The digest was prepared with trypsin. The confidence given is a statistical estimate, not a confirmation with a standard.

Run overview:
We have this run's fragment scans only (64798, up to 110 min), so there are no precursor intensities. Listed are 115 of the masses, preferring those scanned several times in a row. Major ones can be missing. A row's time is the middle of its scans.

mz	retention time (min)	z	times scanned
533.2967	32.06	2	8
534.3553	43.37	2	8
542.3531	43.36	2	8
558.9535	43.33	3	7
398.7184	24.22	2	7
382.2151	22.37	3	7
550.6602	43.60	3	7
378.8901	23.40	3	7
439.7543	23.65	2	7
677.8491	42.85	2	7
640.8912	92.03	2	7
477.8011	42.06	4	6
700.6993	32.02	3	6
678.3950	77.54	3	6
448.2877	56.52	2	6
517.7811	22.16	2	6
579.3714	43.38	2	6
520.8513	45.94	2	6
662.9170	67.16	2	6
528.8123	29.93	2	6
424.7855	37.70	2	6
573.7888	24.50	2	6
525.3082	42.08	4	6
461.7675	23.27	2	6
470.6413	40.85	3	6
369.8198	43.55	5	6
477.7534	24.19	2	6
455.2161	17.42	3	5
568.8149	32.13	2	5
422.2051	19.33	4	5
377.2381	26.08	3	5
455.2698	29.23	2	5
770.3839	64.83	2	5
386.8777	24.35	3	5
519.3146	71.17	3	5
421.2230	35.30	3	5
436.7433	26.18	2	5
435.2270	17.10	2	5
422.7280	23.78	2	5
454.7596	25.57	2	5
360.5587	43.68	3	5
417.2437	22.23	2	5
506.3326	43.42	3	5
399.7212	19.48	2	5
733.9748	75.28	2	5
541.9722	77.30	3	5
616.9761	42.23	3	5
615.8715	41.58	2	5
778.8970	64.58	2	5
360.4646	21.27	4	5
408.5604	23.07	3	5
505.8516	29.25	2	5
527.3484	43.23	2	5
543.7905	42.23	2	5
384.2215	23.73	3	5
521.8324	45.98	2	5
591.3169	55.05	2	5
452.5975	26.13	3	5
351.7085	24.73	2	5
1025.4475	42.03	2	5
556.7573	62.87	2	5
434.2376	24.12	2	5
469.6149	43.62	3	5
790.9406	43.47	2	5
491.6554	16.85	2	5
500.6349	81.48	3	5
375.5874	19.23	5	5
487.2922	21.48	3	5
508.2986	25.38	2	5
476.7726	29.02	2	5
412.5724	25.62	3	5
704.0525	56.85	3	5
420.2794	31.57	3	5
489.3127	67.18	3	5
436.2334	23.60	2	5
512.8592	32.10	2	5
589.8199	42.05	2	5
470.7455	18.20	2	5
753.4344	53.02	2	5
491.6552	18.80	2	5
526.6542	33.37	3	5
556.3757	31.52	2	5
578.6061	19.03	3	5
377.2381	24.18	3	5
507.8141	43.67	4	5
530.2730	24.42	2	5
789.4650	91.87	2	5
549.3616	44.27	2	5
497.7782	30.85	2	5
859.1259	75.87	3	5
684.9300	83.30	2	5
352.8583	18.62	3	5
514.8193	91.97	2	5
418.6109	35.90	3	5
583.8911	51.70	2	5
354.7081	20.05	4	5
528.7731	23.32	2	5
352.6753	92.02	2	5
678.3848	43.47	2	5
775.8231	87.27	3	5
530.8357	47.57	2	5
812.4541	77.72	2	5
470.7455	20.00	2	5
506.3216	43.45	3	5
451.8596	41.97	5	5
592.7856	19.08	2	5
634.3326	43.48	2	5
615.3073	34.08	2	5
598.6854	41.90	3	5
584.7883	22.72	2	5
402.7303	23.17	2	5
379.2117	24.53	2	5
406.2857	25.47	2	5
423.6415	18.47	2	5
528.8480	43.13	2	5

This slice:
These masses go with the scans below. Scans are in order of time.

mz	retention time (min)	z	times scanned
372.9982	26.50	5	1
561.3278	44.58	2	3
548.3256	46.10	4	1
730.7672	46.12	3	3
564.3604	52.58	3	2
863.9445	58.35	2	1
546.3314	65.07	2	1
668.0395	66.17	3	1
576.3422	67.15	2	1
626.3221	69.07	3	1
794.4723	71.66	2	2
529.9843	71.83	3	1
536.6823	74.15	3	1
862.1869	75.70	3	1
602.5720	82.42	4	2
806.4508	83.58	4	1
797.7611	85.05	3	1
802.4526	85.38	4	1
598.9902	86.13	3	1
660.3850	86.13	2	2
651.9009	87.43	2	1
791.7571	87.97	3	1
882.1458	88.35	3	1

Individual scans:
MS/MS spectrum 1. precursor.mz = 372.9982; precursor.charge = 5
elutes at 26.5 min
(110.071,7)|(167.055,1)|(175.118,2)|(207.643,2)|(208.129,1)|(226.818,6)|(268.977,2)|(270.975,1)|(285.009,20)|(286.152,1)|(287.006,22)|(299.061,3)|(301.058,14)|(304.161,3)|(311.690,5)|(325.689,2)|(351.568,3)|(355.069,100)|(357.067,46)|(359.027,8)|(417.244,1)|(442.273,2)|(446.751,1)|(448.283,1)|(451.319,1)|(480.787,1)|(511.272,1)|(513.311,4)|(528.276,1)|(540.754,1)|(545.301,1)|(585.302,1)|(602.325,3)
Peak labels:
110.071  imm. H
175.118  y1
286.152  y2-H2O
304.161  y2
325.689  b3++
417.244  y3
442.273  b1
446.751  b5++
511.272  b6++
513.311  b2
528.276  y4-NH3
540.754  y9-H2O++
545.301  y4
585.302  y5-NH3
602.325  y5
Proposed sequence: (tmtpro)-HAHLEETHGQIER
Confidence in the match: 90%

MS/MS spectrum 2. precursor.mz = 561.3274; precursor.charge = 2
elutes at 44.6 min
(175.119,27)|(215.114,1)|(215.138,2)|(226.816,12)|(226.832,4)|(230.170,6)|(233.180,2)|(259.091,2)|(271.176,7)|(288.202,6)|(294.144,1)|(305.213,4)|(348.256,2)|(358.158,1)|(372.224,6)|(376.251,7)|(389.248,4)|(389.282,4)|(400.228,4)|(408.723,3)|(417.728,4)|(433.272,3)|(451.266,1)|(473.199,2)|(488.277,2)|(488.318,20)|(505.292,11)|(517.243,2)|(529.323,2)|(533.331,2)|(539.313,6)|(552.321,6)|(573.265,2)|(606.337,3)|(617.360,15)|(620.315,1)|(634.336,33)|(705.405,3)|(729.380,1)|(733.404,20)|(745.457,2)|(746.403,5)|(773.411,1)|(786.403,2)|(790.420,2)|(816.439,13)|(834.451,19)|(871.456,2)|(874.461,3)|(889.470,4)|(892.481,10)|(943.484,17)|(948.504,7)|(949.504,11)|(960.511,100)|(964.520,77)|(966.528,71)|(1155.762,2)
Peak labels:
175.119  y1
271.176  y2-NH3
288.202  y2
305.213  cleaved tag
348.256  a1
358.158  internal-EEV
372.224  y3-NH3
376.251  b1
389.248  y3
488.318  y4
505.292  b2
552.321  precursor-H2O++
606.337  a3
617.360  y5
634.336  b3
705.405  a4
729.380  y6-NH3
733.404  b4
746.403  y6
816.439  b5-H2O
834.451  b5
Proposed sequence: (tmtpro)-AEEVTLR
Confidence in the match: 99%

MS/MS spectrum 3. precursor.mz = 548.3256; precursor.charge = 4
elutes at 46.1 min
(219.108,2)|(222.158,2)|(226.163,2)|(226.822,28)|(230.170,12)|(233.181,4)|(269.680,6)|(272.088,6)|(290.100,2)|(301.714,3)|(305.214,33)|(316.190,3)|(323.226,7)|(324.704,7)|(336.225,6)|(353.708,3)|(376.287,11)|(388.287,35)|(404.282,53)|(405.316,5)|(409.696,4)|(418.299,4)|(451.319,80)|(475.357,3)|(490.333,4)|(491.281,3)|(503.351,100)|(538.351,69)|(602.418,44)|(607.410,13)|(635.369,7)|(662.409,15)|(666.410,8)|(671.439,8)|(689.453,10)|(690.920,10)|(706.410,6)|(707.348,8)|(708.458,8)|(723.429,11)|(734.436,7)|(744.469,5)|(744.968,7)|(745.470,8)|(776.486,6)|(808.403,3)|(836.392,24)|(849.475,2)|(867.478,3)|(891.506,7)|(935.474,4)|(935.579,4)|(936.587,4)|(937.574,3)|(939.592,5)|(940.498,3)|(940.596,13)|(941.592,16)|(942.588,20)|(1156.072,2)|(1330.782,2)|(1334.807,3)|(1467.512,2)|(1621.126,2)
Peak labels:
226.163  y1++
269.680  y2++
272.088  internal-SSD-H2O
290.100  internal-SSD
305.214  cleaved tag
324.704  y3-H2O++
353.708  y4-NH3++
376.287  a1
404.282  b1
451.319  y1
475.357  a2
490.333  internal-K(tmtpro)G
503.351  b2
538.351  y2
602.418  b3
635.369  internal-SDK(tmtpro)
662.409  b7++
666.410  y3
671.439  b4-H2O
689.453  b4
690.920  b8++
706.410  y4-NH3
723.429  y4
734.436  b9++
776.486  b5
849.475  y6-H2O
867.478  y6
891.506  b6
Proposed sequence: (tmtpro)-VVVSSDK(tmtpro)GSGQSK(tmtpro)
Confidence in the match: 99%

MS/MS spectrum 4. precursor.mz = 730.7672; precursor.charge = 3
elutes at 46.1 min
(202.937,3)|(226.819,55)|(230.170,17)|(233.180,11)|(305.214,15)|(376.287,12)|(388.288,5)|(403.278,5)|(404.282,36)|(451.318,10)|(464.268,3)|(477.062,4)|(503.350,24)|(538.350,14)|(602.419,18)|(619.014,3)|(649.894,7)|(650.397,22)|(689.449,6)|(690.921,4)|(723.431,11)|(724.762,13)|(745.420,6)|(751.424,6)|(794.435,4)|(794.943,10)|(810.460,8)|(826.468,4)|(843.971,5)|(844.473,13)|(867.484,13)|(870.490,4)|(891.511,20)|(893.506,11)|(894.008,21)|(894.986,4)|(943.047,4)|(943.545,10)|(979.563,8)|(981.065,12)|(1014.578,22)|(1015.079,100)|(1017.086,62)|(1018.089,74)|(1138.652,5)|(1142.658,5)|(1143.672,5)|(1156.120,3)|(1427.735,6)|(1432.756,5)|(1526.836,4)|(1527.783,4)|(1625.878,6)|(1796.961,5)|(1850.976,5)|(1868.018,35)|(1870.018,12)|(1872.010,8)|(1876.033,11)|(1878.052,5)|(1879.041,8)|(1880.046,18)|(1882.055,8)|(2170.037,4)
The same neutral mass as scan 3, in a different charge state and at about the same time. The peaks in common include scan 3's b3, b4, b6, b8++, y1, y2, y4 and y6.
Peak labels:
305.214  cleaved tag
376.287  a1
404.282  b1
451.318  y1
503.350  b2
538.350  y2
602.419  b3
650.397  y7++
689.449  b4
690.921  b8++
723.431  y4
724.762  precursor-H2O+++
751.424  y9++
794.943  y10++
810.460  y5
844.473  y11++
867.484  y6
870.490  b12++
891.511  b6
894.008  y12++
Proposed sequence: (tmtpro)-VVVSSDK(tmtpro)GSGQSK(tmtpro)
Confidence in the match: 99%

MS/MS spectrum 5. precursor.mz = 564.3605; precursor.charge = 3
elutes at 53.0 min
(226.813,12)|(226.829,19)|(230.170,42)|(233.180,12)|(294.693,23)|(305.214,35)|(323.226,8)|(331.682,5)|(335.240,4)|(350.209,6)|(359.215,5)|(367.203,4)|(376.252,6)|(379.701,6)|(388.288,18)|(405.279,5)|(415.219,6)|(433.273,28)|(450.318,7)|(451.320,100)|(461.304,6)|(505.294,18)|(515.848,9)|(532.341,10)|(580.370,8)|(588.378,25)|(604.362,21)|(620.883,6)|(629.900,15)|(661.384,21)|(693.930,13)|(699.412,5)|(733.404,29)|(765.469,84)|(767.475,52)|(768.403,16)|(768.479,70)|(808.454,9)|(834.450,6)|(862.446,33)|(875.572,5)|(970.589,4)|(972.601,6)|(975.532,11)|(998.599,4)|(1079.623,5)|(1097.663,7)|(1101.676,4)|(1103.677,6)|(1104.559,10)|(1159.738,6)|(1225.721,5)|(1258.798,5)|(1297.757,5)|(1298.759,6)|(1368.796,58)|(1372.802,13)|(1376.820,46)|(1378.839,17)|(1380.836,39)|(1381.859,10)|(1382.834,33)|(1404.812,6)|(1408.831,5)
Peak labels:
305.214  cleaved tag
405.279  a2
433.273  b2
451.320  y1
515.848  y3++
620.883  b6++
629.900  y5++
661.384  b4
808.454  b5
1258.798  y5
Proposed sequence: (tmtpro)-GADIFK(tmtpro)K(tmtpro)
Confidence in the match: 85%
Likely co-fragmented peptide: (tmtpro)-AEVEELEHK(tmtpro)/3 at m/z 564.65, with b2 505.294, y2 588.378, b3 604.362, b4 733.404, b5 862.446, b6 975.532

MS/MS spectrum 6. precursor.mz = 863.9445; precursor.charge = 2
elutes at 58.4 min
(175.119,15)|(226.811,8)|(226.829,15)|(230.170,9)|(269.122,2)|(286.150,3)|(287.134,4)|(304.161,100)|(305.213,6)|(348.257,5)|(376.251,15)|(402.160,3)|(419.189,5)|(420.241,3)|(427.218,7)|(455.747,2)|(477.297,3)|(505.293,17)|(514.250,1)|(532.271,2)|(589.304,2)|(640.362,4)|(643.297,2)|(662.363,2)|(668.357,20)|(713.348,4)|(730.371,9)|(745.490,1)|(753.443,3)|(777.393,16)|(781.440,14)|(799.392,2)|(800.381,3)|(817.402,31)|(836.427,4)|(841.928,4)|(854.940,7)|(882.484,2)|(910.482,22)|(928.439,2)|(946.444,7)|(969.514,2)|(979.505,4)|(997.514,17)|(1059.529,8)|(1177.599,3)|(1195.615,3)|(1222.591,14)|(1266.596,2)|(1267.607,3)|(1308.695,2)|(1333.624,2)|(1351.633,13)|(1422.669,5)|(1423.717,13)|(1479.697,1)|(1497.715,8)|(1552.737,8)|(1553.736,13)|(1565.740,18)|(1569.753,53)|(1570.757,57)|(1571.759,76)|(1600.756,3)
Peak labels:
175.119  y1
286.150  y2-H2O
287.134  y2-NH3
304.161  y2
305.213  cleaved tag
348.257  a1
376.251  b1
402.160  y3-NH3
419.189  y3
427.218  internal-LESP
477.297  a2
505.293  b2
532.271  y4
640.362  a3
668.357  b3
713.348  y6-NH3
730.371  y6
753.443  a4
781.440  b4
799.392  y7-H2O
800.381  y7-NH3
817.402  y7
854.940  precursor-H2O++
882.484  a5
910.482  b5
928.439  y8-H2O
946.444  y8
969.514  a6
979.505  b6-H2O
997.514  b6
1059.529  y9
1177.599  b8-H2O
1195.615  b8
1222.591  y10
1308.695  b9
1333.624  y11-H2O
1351.633  y11
1423.717  b10
Proposed sequence: (tmtpro)-AEYLESPTIDER
Confidence in the match: 99%

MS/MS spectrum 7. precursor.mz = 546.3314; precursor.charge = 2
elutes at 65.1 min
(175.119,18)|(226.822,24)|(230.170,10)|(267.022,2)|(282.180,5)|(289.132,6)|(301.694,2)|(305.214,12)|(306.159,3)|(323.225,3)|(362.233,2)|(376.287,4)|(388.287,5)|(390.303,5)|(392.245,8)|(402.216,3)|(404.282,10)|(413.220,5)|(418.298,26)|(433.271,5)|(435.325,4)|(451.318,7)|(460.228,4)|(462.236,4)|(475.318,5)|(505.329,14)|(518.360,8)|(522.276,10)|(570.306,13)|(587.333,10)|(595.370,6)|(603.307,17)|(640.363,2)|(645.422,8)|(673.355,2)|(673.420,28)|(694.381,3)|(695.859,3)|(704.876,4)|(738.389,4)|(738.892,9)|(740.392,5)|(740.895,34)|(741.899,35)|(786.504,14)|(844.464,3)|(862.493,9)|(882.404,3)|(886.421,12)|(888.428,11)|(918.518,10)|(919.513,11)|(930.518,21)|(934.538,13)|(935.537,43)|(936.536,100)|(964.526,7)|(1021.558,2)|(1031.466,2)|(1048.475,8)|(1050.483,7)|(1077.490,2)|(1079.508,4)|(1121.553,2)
Peak labels:
175.119  y1
289.132  y2-NH3
305.214  cleaved tag
306.159  y2
392.245  b1
402.216  y3-NH3
505.329  b2
570.306  y5-NH3
587.333  y5
645.422  a4
673.420  b4
786.504  b5
Proposed sequence: (tmtpro)-SLPALMR
Confidence in the match: 65%

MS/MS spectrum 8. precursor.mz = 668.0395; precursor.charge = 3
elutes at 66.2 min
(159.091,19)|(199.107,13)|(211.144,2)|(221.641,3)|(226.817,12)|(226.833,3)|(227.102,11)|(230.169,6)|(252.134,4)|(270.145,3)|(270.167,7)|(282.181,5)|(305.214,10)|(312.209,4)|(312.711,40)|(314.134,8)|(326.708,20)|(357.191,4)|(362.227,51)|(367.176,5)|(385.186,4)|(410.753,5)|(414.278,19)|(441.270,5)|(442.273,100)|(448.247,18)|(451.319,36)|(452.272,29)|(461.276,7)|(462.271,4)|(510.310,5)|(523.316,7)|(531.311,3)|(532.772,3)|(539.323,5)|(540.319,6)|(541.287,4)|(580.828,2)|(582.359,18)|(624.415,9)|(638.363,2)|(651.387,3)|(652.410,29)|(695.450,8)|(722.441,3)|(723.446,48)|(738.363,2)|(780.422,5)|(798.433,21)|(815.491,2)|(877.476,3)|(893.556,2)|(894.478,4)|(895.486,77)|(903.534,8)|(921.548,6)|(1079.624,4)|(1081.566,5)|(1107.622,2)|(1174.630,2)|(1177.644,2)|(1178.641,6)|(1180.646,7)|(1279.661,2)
Peak labels:
159.091  imm. W
199.107  internal-PT
211.144  internal-PL
221.641  b1++
227.102  internal-PE
252.134  internal-APT-H2O
270.145  internal-APT
270.167  b2++
282.181  internal-PLA
305.214  cleaved tag
314.134  internal-PES
326.708  b3++
362.227  b4++
367.176  internal-PTW-H2O
385.186  internal-PTW
410.753  b5++
414.278  a1
442.273  b1
448.247  y5++
451.319  y1
452.272  b6-H2O++
461.276  b6++
532.772  y6-NH3++
539.323  b2
541.287  y6++
582.359  y2
624.415  a3
651.387  y3-H2O
652.410  b3
695.450  a4
723.446  b4
780.422  y4-H2O
798.433  y4
877.476  y5-H2O
893.556  a6
895.486  y5
903.534  b6-H2O
921.548  b6
1079.624  a7
1081.566  y6
1107.622  b7
1279.661  y8
Proposed sequence: (tmtpro)-HPLAPTWPESMK(tmtpro)
Confidence in the match: 99%

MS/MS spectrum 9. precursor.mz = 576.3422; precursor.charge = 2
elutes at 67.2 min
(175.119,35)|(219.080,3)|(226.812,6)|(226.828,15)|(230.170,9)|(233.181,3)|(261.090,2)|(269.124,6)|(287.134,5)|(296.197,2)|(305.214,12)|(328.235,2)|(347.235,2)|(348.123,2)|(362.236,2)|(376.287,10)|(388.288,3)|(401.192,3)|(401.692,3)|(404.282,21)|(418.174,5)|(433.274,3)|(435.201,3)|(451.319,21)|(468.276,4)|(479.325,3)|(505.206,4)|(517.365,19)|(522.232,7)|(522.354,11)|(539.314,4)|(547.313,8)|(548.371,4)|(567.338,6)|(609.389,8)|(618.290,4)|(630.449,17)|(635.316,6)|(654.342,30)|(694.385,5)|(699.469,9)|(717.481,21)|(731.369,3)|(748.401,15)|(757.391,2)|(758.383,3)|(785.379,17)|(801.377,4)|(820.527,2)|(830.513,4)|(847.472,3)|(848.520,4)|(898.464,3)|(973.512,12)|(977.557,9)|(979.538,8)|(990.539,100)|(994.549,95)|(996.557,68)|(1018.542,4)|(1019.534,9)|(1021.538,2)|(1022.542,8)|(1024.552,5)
Peak labels:
175.119  y1
287.134  y2-NH3
305.214  cleaved tag
348.123  internal-SME
376.287  a1
404.282  b1
418.174  y3-NH3
435.201  y3
505.206  y4-NH3
517.365  b2
522.232  y4
567.338  precursor-H2O++
618.290  y5-NH3
630.449  b3
635.316  y5
699.469  b4-H2O
717.481  b4
731.369  y6-NH3
748.401  y6
820.527  a5
830.513  b5-H2O
848.520  b5
977.557  b6
Proposed sequence: (tmtpro)-VLLSMER
Confidence in the match: 99%
Likely co-fragmented peptide: (tmtpro)-YADMLAM(ox)SAK(tmtpro)/3 at m/z 575.65, with y1 451.319, y2 522.354, b2 539.314, y3 609.389, b3 654.342, b4 785.379, b5 898.464

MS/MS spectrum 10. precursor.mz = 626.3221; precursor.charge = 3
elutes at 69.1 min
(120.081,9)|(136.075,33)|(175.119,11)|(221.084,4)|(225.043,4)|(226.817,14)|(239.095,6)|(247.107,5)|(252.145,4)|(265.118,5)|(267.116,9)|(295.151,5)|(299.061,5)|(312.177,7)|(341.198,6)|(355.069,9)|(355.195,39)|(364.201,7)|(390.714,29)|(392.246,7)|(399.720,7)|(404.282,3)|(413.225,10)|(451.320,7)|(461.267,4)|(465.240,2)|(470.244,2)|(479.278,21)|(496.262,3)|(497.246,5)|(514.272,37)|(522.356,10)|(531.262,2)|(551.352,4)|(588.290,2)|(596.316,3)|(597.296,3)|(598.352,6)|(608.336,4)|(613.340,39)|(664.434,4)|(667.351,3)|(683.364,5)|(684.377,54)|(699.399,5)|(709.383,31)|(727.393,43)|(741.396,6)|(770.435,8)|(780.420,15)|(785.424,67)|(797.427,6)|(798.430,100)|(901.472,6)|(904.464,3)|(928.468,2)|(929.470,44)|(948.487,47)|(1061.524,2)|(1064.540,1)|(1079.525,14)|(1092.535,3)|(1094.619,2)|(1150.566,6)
Peak labels:
120.081  imm. F
136.075  imm. Y
175.119  y1
247.107  internal-YT-H2O
265.118  internal-YT
295.151  y2-NH3
312.177  y2
392.246  b1
413.225  y3
461.267  b2-H2O
479.278  b2
496.262  y4-H2O
497.246  y4-NH3
514.272  y4
531.262  y9-H2O++
596.316  y5-NH3
598.352  a3
608.336  b3-H2O
613.340  y5
667.351  y6-NH3
684.377  y6
699.399  a4
709.383  b4-H2O
727.393  b4
770.435  a5
780.420  b5-H2O
785.424  y7
798.430  b5
901.472  a6
929.470  b6
948.487  y8
1061.524  y9-H2O
1064.540  a7
1079.525  y9
1092.535  b7
1150.566  y10
Proposed sequence: (tmtpro)-SSFTAMYTAVTTHR
Confidence in the match: 99%

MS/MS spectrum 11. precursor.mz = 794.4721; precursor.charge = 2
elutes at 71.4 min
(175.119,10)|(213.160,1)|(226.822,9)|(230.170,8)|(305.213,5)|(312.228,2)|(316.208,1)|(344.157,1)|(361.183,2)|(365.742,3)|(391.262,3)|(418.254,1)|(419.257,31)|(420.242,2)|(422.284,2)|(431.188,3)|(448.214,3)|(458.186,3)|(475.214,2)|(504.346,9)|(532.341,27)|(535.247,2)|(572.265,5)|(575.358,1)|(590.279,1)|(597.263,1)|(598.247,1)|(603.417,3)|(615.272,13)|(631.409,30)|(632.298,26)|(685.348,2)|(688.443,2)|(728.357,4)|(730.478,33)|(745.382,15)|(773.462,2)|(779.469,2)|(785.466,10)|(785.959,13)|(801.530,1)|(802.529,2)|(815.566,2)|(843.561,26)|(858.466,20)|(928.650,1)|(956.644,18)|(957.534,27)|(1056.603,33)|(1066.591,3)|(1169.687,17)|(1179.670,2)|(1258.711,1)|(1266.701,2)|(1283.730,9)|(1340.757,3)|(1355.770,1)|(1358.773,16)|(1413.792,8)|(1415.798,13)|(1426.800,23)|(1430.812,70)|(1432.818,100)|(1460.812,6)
Peak labels:
175.119  y1
213.160  internal-IV
305.213  cleaved tag
312.228  internal-IVV
344.157  y3-NH3
361.183  y3
391.262  a1
419.257  b1
431.188  y4-NH3
448.214  y4
458.186  internal-PSSGE
504.346  a2
532.341  b2
535.247  y5
603.417  a3
615.272  y6-NH3
631.409  b3
632.298  y6
728.357  y7-NH3
730.478  b4
745.382  y7
785.466  precursor-H2O++
785.959  precursor-NH3++
815.566  a5
843.561  b5
858.466  y8
928.650  a6
956.644  b6
957.534  y9
1056.603  y10
1169.687  y11
Proposed sequence: (tmtpro)-NIVVILPSSGER
Confidence in the match: 99%

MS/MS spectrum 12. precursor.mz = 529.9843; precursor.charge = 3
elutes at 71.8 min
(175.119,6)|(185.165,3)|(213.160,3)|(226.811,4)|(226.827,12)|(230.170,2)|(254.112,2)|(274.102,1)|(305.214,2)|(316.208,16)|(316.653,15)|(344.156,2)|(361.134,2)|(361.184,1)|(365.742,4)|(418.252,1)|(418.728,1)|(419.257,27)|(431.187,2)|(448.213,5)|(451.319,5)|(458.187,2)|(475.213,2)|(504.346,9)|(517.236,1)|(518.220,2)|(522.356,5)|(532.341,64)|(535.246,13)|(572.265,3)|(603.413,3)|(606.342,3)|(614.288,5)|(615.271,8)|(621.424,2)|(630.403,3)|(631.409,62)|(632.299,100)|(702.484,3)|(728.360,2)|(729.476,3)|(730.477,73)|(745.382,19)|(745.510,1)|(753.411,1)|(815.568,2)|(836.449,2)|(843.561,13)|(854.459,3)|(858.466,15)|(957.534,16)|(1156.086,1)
The same neutral mass as scan 11, at another charge and at about the same time. The peaks in common include scan 11's y1, y3, y4, y5, y6, y7, y8 and y9.
Peak labels:
175.119  y1
185.165  internal-IV-CO
213.160  internal-IV
274.102  internal-SGE
305.214  cleaved tag
316.653  y6++
344.156  y3-NH3
361.134  internal-SSGE
361.184  y3
419.257  b1
431.187  y4-NH3
448.213  y4
458.187  internal-PSSGE
504.346  a2
517.236  y5-H2O
518.220  y5-NH3
532.341  b2
535.246  y5
603.413  a3
614.288  y6-H2O
615.271  y6-NH3
631.409  b3
632.299  y6
702.484  a4
728.360  y7-NH3
730.477  b4
745.382  y7
815.568  a5
843.561  b5
858.466  y8
957.534  y9
Proposed sequence: (tmtpro)-NIVVILPSSGER
Confidence in the match: 99%

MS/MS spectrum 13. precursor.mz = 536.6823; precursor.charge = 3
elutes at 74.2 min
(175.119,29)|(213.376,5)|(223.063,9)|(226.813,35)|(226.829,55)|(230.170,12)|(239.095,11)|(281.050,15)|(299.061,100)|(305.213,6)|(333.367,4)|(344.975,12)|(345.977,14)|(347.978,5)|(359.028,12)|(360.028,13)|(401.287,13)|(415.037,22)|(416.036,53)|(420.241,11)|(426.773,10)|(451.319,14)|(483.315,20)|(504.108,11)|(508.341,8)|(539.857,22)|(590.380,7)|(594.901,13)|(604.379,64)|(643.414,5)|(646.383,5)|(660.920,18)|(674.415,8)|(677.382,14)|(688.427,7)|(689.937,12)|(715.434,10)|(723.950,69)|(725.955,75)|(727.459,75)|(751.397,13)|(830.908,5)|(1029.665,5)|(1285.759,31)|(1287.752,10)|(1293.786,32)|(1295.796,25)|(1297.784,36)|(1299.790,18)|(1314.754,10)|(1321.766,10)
Peak labels:
175.119  y1
305.213  cleaved tag
401.287  y3
420.241  b1
426.773  b2++
483.315  b3++
539.857  b4++
594.901  y7++
604.379  b5++
643.414  y5
660.920  b6++
Proposed sequence: (tmtpro)-DK(tmtpro)ILEIIR
Confidence in the match: 75%
Also possible: (tmtpro)-DK(tmtpro)LLEIIR (confidence 20%)
Leucine and isoleucine cannot be told apart here.

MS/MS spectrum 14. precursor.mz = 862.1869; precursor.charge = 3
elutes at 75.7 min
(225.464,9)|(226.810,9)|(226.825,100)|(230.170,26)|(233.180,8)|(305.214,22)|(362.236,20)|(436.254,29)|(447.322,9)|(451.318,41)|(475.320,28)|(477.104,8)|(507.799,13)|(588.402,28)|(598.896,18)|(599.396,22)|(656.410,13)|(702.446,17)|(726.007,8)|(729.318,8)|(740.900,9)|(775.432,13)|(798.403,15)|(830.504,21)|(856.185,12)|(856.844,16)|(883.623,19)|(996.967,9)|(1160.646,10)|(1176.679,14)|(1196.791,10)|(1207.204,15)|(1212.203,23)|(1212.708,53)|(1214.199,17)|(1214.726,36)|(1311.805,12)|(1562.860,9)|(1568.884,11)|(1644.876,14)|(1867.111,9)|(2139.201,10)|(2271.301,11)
Peak labels:
305.214  cleaved tag
362.236  b1
447.322  a2
451.318  y1
475.320  b2
588.402  b3
598.896  y5++
599.396  y5++ iso1
656.410  y6++
702.446  b4
830.504  b5
856.185  precursor-H2O+++
883.623  y2
1196.791  y5
1311.805  y6
Proposed sequence: (tmtpro)-GILNQTTQLDEALK(tmtpro)K(tmtpro)
Confidence in the match: 99%

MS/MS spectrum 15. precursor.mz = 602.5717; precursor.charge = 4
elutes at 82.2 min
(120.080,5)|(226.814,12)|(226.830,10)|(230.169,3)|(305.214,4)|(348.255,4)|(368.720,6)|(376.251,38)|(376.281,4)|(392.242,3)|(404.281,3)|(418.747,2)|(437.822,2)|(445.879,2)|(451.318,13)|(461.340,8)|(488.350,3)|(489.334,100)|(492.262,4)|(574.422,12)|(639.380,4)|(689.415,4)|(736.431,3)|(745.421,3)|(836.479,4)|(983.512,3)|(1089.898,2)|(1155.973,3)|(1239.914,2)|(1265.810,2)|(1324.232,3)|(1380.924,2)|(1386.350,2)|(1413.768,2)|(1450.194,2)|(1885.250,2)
Peak labels:
120.080  imm. F
305.214  cleaved tag
368.720  y4++
404.281  b1
451.318  y1
639.380  y3
689.415  b4
736.431  y4
836.479  b5
983.512  b6
Proposed sequence: (tmtpro)-VIN(deam)GFM(ox)IQGGGFEPGMK(tmtpro)
Confidence in the match: 85%

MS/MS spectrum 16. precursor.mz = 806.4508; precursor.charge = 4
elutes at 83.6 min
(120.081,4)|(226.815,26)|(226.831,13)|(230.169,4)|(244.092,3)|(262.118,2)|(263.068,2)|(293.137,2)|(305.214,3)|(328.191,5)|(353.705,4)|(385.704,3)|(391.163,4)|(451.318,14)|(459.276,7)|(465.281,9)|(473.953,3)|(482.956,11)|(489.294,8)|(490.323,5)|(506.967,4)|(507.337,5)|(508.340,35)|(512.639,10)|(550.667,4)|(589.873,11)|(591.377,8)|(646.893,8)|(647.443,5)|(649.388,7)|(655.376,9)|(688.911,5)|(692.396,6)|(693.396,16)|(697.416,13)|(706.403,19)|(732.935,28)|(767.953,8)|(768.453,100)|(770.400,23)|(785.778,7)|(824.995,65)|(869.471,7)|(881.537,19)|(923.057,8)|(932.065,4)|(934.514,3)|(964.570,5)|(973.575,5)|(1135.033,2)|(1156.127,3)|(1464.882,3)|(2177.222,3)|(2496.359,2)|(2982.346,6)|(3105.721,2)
Peak labels:
120.081  imm. F
244.092  internal-NE
262.118  internal-FN
263.068  internal-DM(ox)
305.214  cleaved tag
328.191  y3++
353.705  y4-CH4SO++
385.704  y4++
391.163  internal-FNE
451.318  y1
490.323  b3++
508.340  y2
589.873  b5++
591.377  y3-CH4SO
646.893  b6++
655.376  y3
697.416  b7++
706.403  y4-CH4SO
732.935  b8++
768.453  b9++
770.400  y4
824.995  b10++
869.471  y5
881.537  b11++
923.057  b12-H2O++
932.065  b12++
934.514  y6-CH4SO
973.575  b13-H2O++
Proposed sequence: (tmtpro)-LK(tmtpro)EAQNTAALLTTFNEVDM(ox)GK(tmtpro)
Confidence in the match: 99%

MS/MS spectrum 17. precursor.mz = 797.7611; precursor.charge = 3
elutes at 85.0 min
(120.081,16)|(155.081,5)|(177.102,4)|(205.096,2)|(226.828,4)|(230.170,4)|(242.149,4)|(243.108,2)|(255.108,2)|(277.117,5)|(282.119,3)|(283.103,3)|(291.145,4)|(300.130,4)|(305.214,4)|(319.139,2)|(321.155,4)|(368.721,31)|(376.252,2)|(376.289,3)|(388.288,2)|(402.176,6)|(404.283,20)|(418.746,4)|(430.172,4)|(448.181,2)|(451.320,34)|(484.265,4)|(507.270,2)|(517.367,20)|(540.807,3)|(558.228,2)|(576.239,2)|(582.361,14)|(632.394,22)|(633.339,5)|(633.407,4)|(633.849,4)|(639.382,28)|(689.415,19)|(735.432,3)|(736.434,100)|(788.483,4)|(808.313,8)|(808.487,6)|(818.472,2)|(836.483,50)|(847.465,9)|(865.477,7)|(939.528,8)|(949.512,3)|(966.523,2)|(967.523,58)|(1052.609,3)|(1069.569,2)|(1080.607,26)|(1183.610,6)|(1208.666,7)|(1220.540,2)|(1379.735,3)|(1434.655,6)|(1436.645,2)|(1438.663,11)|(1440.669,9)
Compared with scan 15, the neutral mass is about 16.00 Da lighter. The peaks in common include scan 15's b1, b4, b5, y1, y3, y4 and y4++. Shifted by that mass: that scan's b6 to 967.523.
Peak labels:
120.081  imm. F
155.081  internal-PG
177.102  internal-GF-CO
205.096  internal-GF
242.149  internal-IQ
243.108  internal-QGG
277.117  internal-FE
300.130  internal-QGGG
305.214  cleaved tag
319.139  internal-GGGF
368.721  y4++
376.289  a1
404.283  b1
451.320  y1
517.367  b2
582.361  y2
632.394  b3
639.382  y3
689.415  b4
736.434  y4
808.487  a5
818.472  b5-H2O
836.483  b5
847.465  y5-H2O
865.477  y5
939.528  a6
949.512  b6-H2O
967.523  b6
1052.609  a7
1069.569  y7
1080.607  b7
1183.610  y9
1208.666  b8
1379.735  b11
Proposed sequence: (tmtpro)-VIN(deam)GFMIQGGGFEPGMK(tmtpro)
Confidence in the match: 99%

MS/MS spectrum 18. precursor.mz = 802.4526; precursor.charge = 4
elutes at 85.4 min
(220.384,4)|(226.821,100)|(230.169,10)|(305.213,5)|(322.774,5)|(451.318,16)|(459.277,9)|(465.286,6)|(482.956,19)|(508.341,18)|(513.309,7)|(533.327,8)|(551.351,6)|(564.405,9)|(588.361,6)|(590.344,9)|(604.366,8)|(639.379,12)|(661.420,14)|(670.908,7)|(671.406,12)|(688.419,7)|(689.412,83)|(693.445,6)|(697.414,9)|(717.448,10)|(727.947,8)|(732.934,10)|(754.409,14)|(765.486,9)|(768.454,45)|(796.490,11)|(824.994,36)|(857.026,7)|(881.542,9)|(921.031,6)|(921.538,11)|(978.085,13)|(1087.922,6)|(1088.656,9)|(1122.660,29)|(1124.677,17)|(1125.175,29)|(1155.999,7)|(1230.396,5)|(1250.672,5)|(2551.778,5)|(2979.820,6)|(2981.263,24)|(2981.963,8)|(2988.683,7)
Relative to scan 16, the neutral mass is about 15.99 Da lighter. Recurring here: scan 16's b7++, b8++, b9++, b10++, b11++, y1 and y2. Shifted by that mass: scan 16's y3 to 639.379, y4 to 754.409.
Peak labels:
305.213  cleaved tag
451.318  y1
508.341  y2
639.379  y3
697.414  b7++
732.934  b8++
754.409  y4
768.454  b9++
824.994  b10++
881.542  b11++
Proposed sequence: (tmtpro)-LK(tmtpro)EAQNTAALLTTFNEVDMGK(tmtpro)
Confidence in the match: 90%

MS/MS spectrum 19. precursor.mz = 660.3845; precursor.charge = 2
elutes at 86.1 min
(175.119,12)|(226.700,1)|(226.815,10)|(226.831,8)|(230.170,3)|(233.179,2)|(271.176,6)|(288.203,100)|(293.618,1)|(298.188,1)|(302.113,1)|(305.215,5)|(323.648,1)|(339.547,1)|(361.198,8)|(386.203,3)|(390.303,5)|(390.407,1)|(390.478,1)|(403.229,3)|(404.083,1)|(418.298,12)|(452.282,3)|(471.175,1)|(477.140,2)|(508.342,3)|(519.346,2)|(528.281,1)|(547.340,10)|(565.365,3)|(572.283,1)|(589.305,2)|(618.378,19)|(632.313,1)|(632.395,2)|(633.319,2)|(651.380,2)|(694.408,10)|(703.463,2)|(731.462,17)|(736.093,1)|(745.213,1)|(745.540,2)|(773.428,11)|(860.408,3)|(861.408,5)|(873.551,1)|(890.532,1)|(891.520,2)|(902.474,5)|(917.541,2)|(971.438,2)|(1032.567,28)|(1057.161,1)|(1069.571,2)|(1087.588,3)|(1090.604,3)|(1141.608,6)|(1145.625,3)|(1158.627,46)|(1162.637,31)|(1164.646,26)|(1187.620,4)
Peak labels:
175.119  y1
271.176  y2-NH3
288.203  y2
302.113  internal-WD
305.215  cleaved tag
386.203  y3-NH3
390.303  a1
403.229  y3
418.298  b1
519.346  a2
528.281  internal-LWDL
547.340  b2
572.283  y4-NH3
589.305  y4
618.378  b3
651.380  precursor-H2O++
703.463  a4
731.462  b4
773.428  y6
902.474  y7
917.541  b5
1032.567  b6
Proposed sequence: (tmtpro)-IEALWDLR
Confidence in the match: 99%
Likely co-fragmented peptide: (tmtpro)-FIEPVVQPMGVDWR/3 at m/z 659.69, with y2 361.198, b2 565.365, y5 632.313, b3 694.408, y7 860.408, b5 890.532

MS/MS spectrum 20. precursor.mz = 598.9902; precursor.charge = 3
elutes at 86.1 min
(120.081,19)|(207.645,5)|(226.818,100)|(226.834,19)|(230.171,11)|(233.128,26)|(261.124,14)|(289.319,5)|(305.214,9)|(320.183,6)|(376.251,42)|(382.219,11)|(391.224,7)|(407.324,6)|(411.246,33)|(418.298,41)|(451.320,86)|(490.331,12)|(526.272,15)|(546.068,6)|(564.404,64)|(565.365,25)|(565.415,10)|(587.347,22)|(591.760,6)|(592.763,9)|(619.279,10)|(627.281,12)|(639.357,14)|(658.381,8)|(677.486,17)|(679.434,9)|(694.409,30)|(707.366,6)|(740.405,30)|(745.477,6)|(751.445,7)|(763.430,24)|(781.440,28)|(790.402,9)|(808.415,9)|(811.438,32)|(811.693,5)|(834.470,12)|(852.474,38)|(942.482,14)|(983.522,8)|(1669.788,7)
Peak labels:
120.081  imm. F
305.214  cleaved tag
320.183  y5++
411.246  y3
418.298  b1
526.272  y4
565.365  b2
639.357  y5
694.409  b3
740.405  y6
763.430  b4-H2O
781.440  b4
811.438  y7
834.470  b5-H2O
852.474  b5
942.482  y8
983.522  b6
Proposed sequence: (tmtpro)-IFESAMATLDHVR as its M+1 isotope
Confidence in the match: 99%

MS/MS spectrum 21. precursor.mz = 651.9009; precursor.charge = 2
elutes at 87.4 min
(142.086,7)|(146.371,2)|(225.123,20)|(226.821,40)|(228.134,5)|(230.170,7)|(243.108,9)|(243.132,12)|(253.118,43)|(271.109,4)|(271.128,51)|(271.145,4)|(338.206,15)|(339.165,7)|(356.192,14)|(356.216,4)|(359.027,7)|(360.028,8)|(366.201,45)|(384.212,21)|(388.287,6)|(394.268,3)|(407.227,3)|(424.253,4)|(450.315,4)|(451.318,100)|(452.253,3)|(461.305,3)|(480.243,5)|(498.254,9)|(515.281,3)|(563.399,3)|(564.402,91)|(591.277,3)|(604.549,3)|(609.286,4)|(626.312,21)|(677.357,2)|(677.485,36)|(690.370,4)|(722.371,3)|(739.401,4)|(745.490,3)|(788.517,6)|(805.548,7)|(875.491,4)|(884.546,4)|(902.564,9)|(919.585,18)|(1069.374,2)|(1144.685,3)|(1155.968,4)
Peak labels:
225.123  internal-EL-H2O
228.134  internal-VQ
243.132  internal-EL
451.318  y1
480.243  b4-H2O
498.254  b4
564.402  y2
609.286  b5-NH3
626.312  b5
677.485  y3
722.371  b6-NH3
739.401  b6
788.517  y4-NH3
805.548  y4
Proposed sequence: (ac)-NELVQILK(tmtpro)
Confidence in the match: 98%

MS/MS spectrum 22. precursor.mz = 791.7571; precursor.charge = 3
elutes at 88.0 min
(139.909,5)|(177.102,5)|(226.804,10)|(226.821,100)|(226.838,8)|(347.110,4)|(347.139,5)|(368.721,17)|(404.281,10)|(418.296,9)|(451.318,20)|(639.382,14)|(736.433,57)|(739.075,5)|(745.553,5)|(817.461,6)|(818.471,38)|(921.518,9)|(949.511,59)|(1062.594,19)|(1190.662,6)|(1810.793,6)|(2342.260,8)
Against scan 17, the neutral mass is about 18.01 Da lighter. Recurring here: that scan's b1, y1, y3, y4 and y4++. Moved by the same mass: that scan's b5 to 818.471, b6 to 949.511, b7 to 1062.594, b8 to 1190.662.
Peak labels:
368.721  y4++
404.281  b1
451.318  y1
639.382  y3
736.433  y4
818.471  b5
921.518  a6
949.511  b6
1062.594  b7
1190.662  b8
Proposed sequence: (tmtpro)-VIN(-nh3)GFMIQGGGFEPGMK(tmtpro)
Confidence in the match: 70%

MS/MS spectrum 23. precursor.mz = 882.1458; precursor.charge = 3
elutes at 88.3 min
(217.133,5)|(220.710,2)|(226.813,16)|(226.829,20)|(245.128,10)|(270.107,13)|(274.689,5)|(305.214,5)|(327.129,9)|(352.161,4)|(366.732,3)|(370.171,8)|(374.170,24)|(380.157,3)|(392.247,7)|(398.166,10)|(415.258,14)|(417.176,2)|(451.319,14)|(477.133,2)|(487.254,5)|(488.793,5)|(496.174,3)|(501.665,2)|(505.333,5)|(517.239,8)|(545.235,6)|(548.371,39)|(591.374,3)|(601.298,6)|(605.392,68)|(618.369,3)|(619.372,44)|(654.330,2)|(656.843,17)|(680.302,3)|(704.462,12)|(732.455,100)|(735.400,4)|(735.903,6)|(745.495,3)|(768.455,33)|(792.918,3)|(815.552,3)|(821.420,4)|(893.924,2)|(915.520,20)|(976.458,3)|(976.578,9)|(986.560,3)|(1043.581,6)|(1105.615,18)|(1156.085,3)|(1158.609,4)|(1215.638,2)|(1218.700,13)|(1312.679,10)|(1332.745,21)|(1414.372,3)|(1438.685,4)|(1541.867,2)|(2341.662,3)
Peak labels:
217.133  internal-PF-CO
245.128  internal-PF
270.107  internal-PGD
274.689  y2++
305.214  cleaved tag
327.129  internal-PGDG
374.170  internal-PFE
392.247  b1
398.166  internal-PGDGA
451.319  y1
487.254  internal-LPFE
505.333  b2
545.235  internal-PGDGAF
548.371  y2
591.374  a3
601.298  internal-PFELN
605.392  y3
619.372  b3
656.843  y10++
704.462  a4
732.455  b4
768.455  y4
915.520  y5
976.578  b6
986.560  y6
1043.581  y7
1105.615  b7
1158.609  y8
1215.638  y9
1218.700  b8
1312.679  y10
1332.745  b9
Proposed sequence: (tmtpro)-SLNLPFELNPGDGAFYGPK(tmtpro)
Confidence in the match: 99%

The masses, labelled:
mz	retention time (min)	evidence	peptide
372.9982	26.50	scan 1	(tmtpro)-HAHLEETHGQIER
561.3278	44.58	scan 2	(tmtpro)-AEEVTLR
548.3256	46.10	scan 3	(tmtpro)-VVVSSDK(tmtpro)GSGQSK(tmtpro)
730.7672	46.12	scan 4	(tmtpro)-VVVSSDK(tmtpro)GSGQSK(tmtpro)
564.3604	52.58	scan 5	(tmtpro)-GADIFK(tmtpro)K(tmtpro)
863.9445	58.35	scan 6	(tmtpro)-AEYLESPTIDER
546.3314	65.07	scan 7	(tmtpro)-SLPALMR (uncertain)
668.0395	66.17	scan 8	(tmtpro)-HPLAPTWPESMK(tmtpro)
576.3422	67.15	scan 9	(tmtpro)-VLLSMER
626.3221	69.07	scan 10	(tmtpro)-SSFTAMYTAVTTHR
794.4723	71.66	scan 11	(tmtpro)-NIVVILPSSGER
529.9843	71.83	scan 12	(tmtpro)-NIVVILPSSGER
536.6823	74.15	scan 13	(tmtpro)-DK(tmtpro)ILEIIR (I or L uncertain)
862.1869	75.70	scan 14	(tmtpro)-GILNQTTQLDEALK(tmtpro)K(tmtpro)
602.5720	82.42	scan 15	(tmtpro)-VIN(deam)GFM(ox)IQGGGFEPGMK(tmtpro)
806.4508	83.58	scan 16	(tmtpro)-LK(tmtpro)EAQNTAALLTTFNEVDM(ox)GK(tmtpro)
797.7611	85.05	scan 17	(tmtpro)-VIN(deam)GFMIQGGGFEPGMK(tmtpro)
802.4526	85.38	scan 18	(tmtpro)-LK(tmtpro)EAQNTAALLTTFNEVDMGK(tmtpro)
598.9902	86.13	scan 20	(tmtpro)-IFESAMATLDHVR as its M+1 isotope
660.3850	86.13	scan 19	(tmtpro)-IEALWDLR
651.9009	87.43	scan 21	(ac)-NELVQILK(tmtpro)
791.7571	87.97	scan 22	(tmtpro)-VIN(-nh3)GFMIQGGGFEPGMK(tmtpro) (uncertain)
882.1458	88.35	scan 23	(tmtpro)-SLNLPFELNPGDGAFYGPK(tmtpro)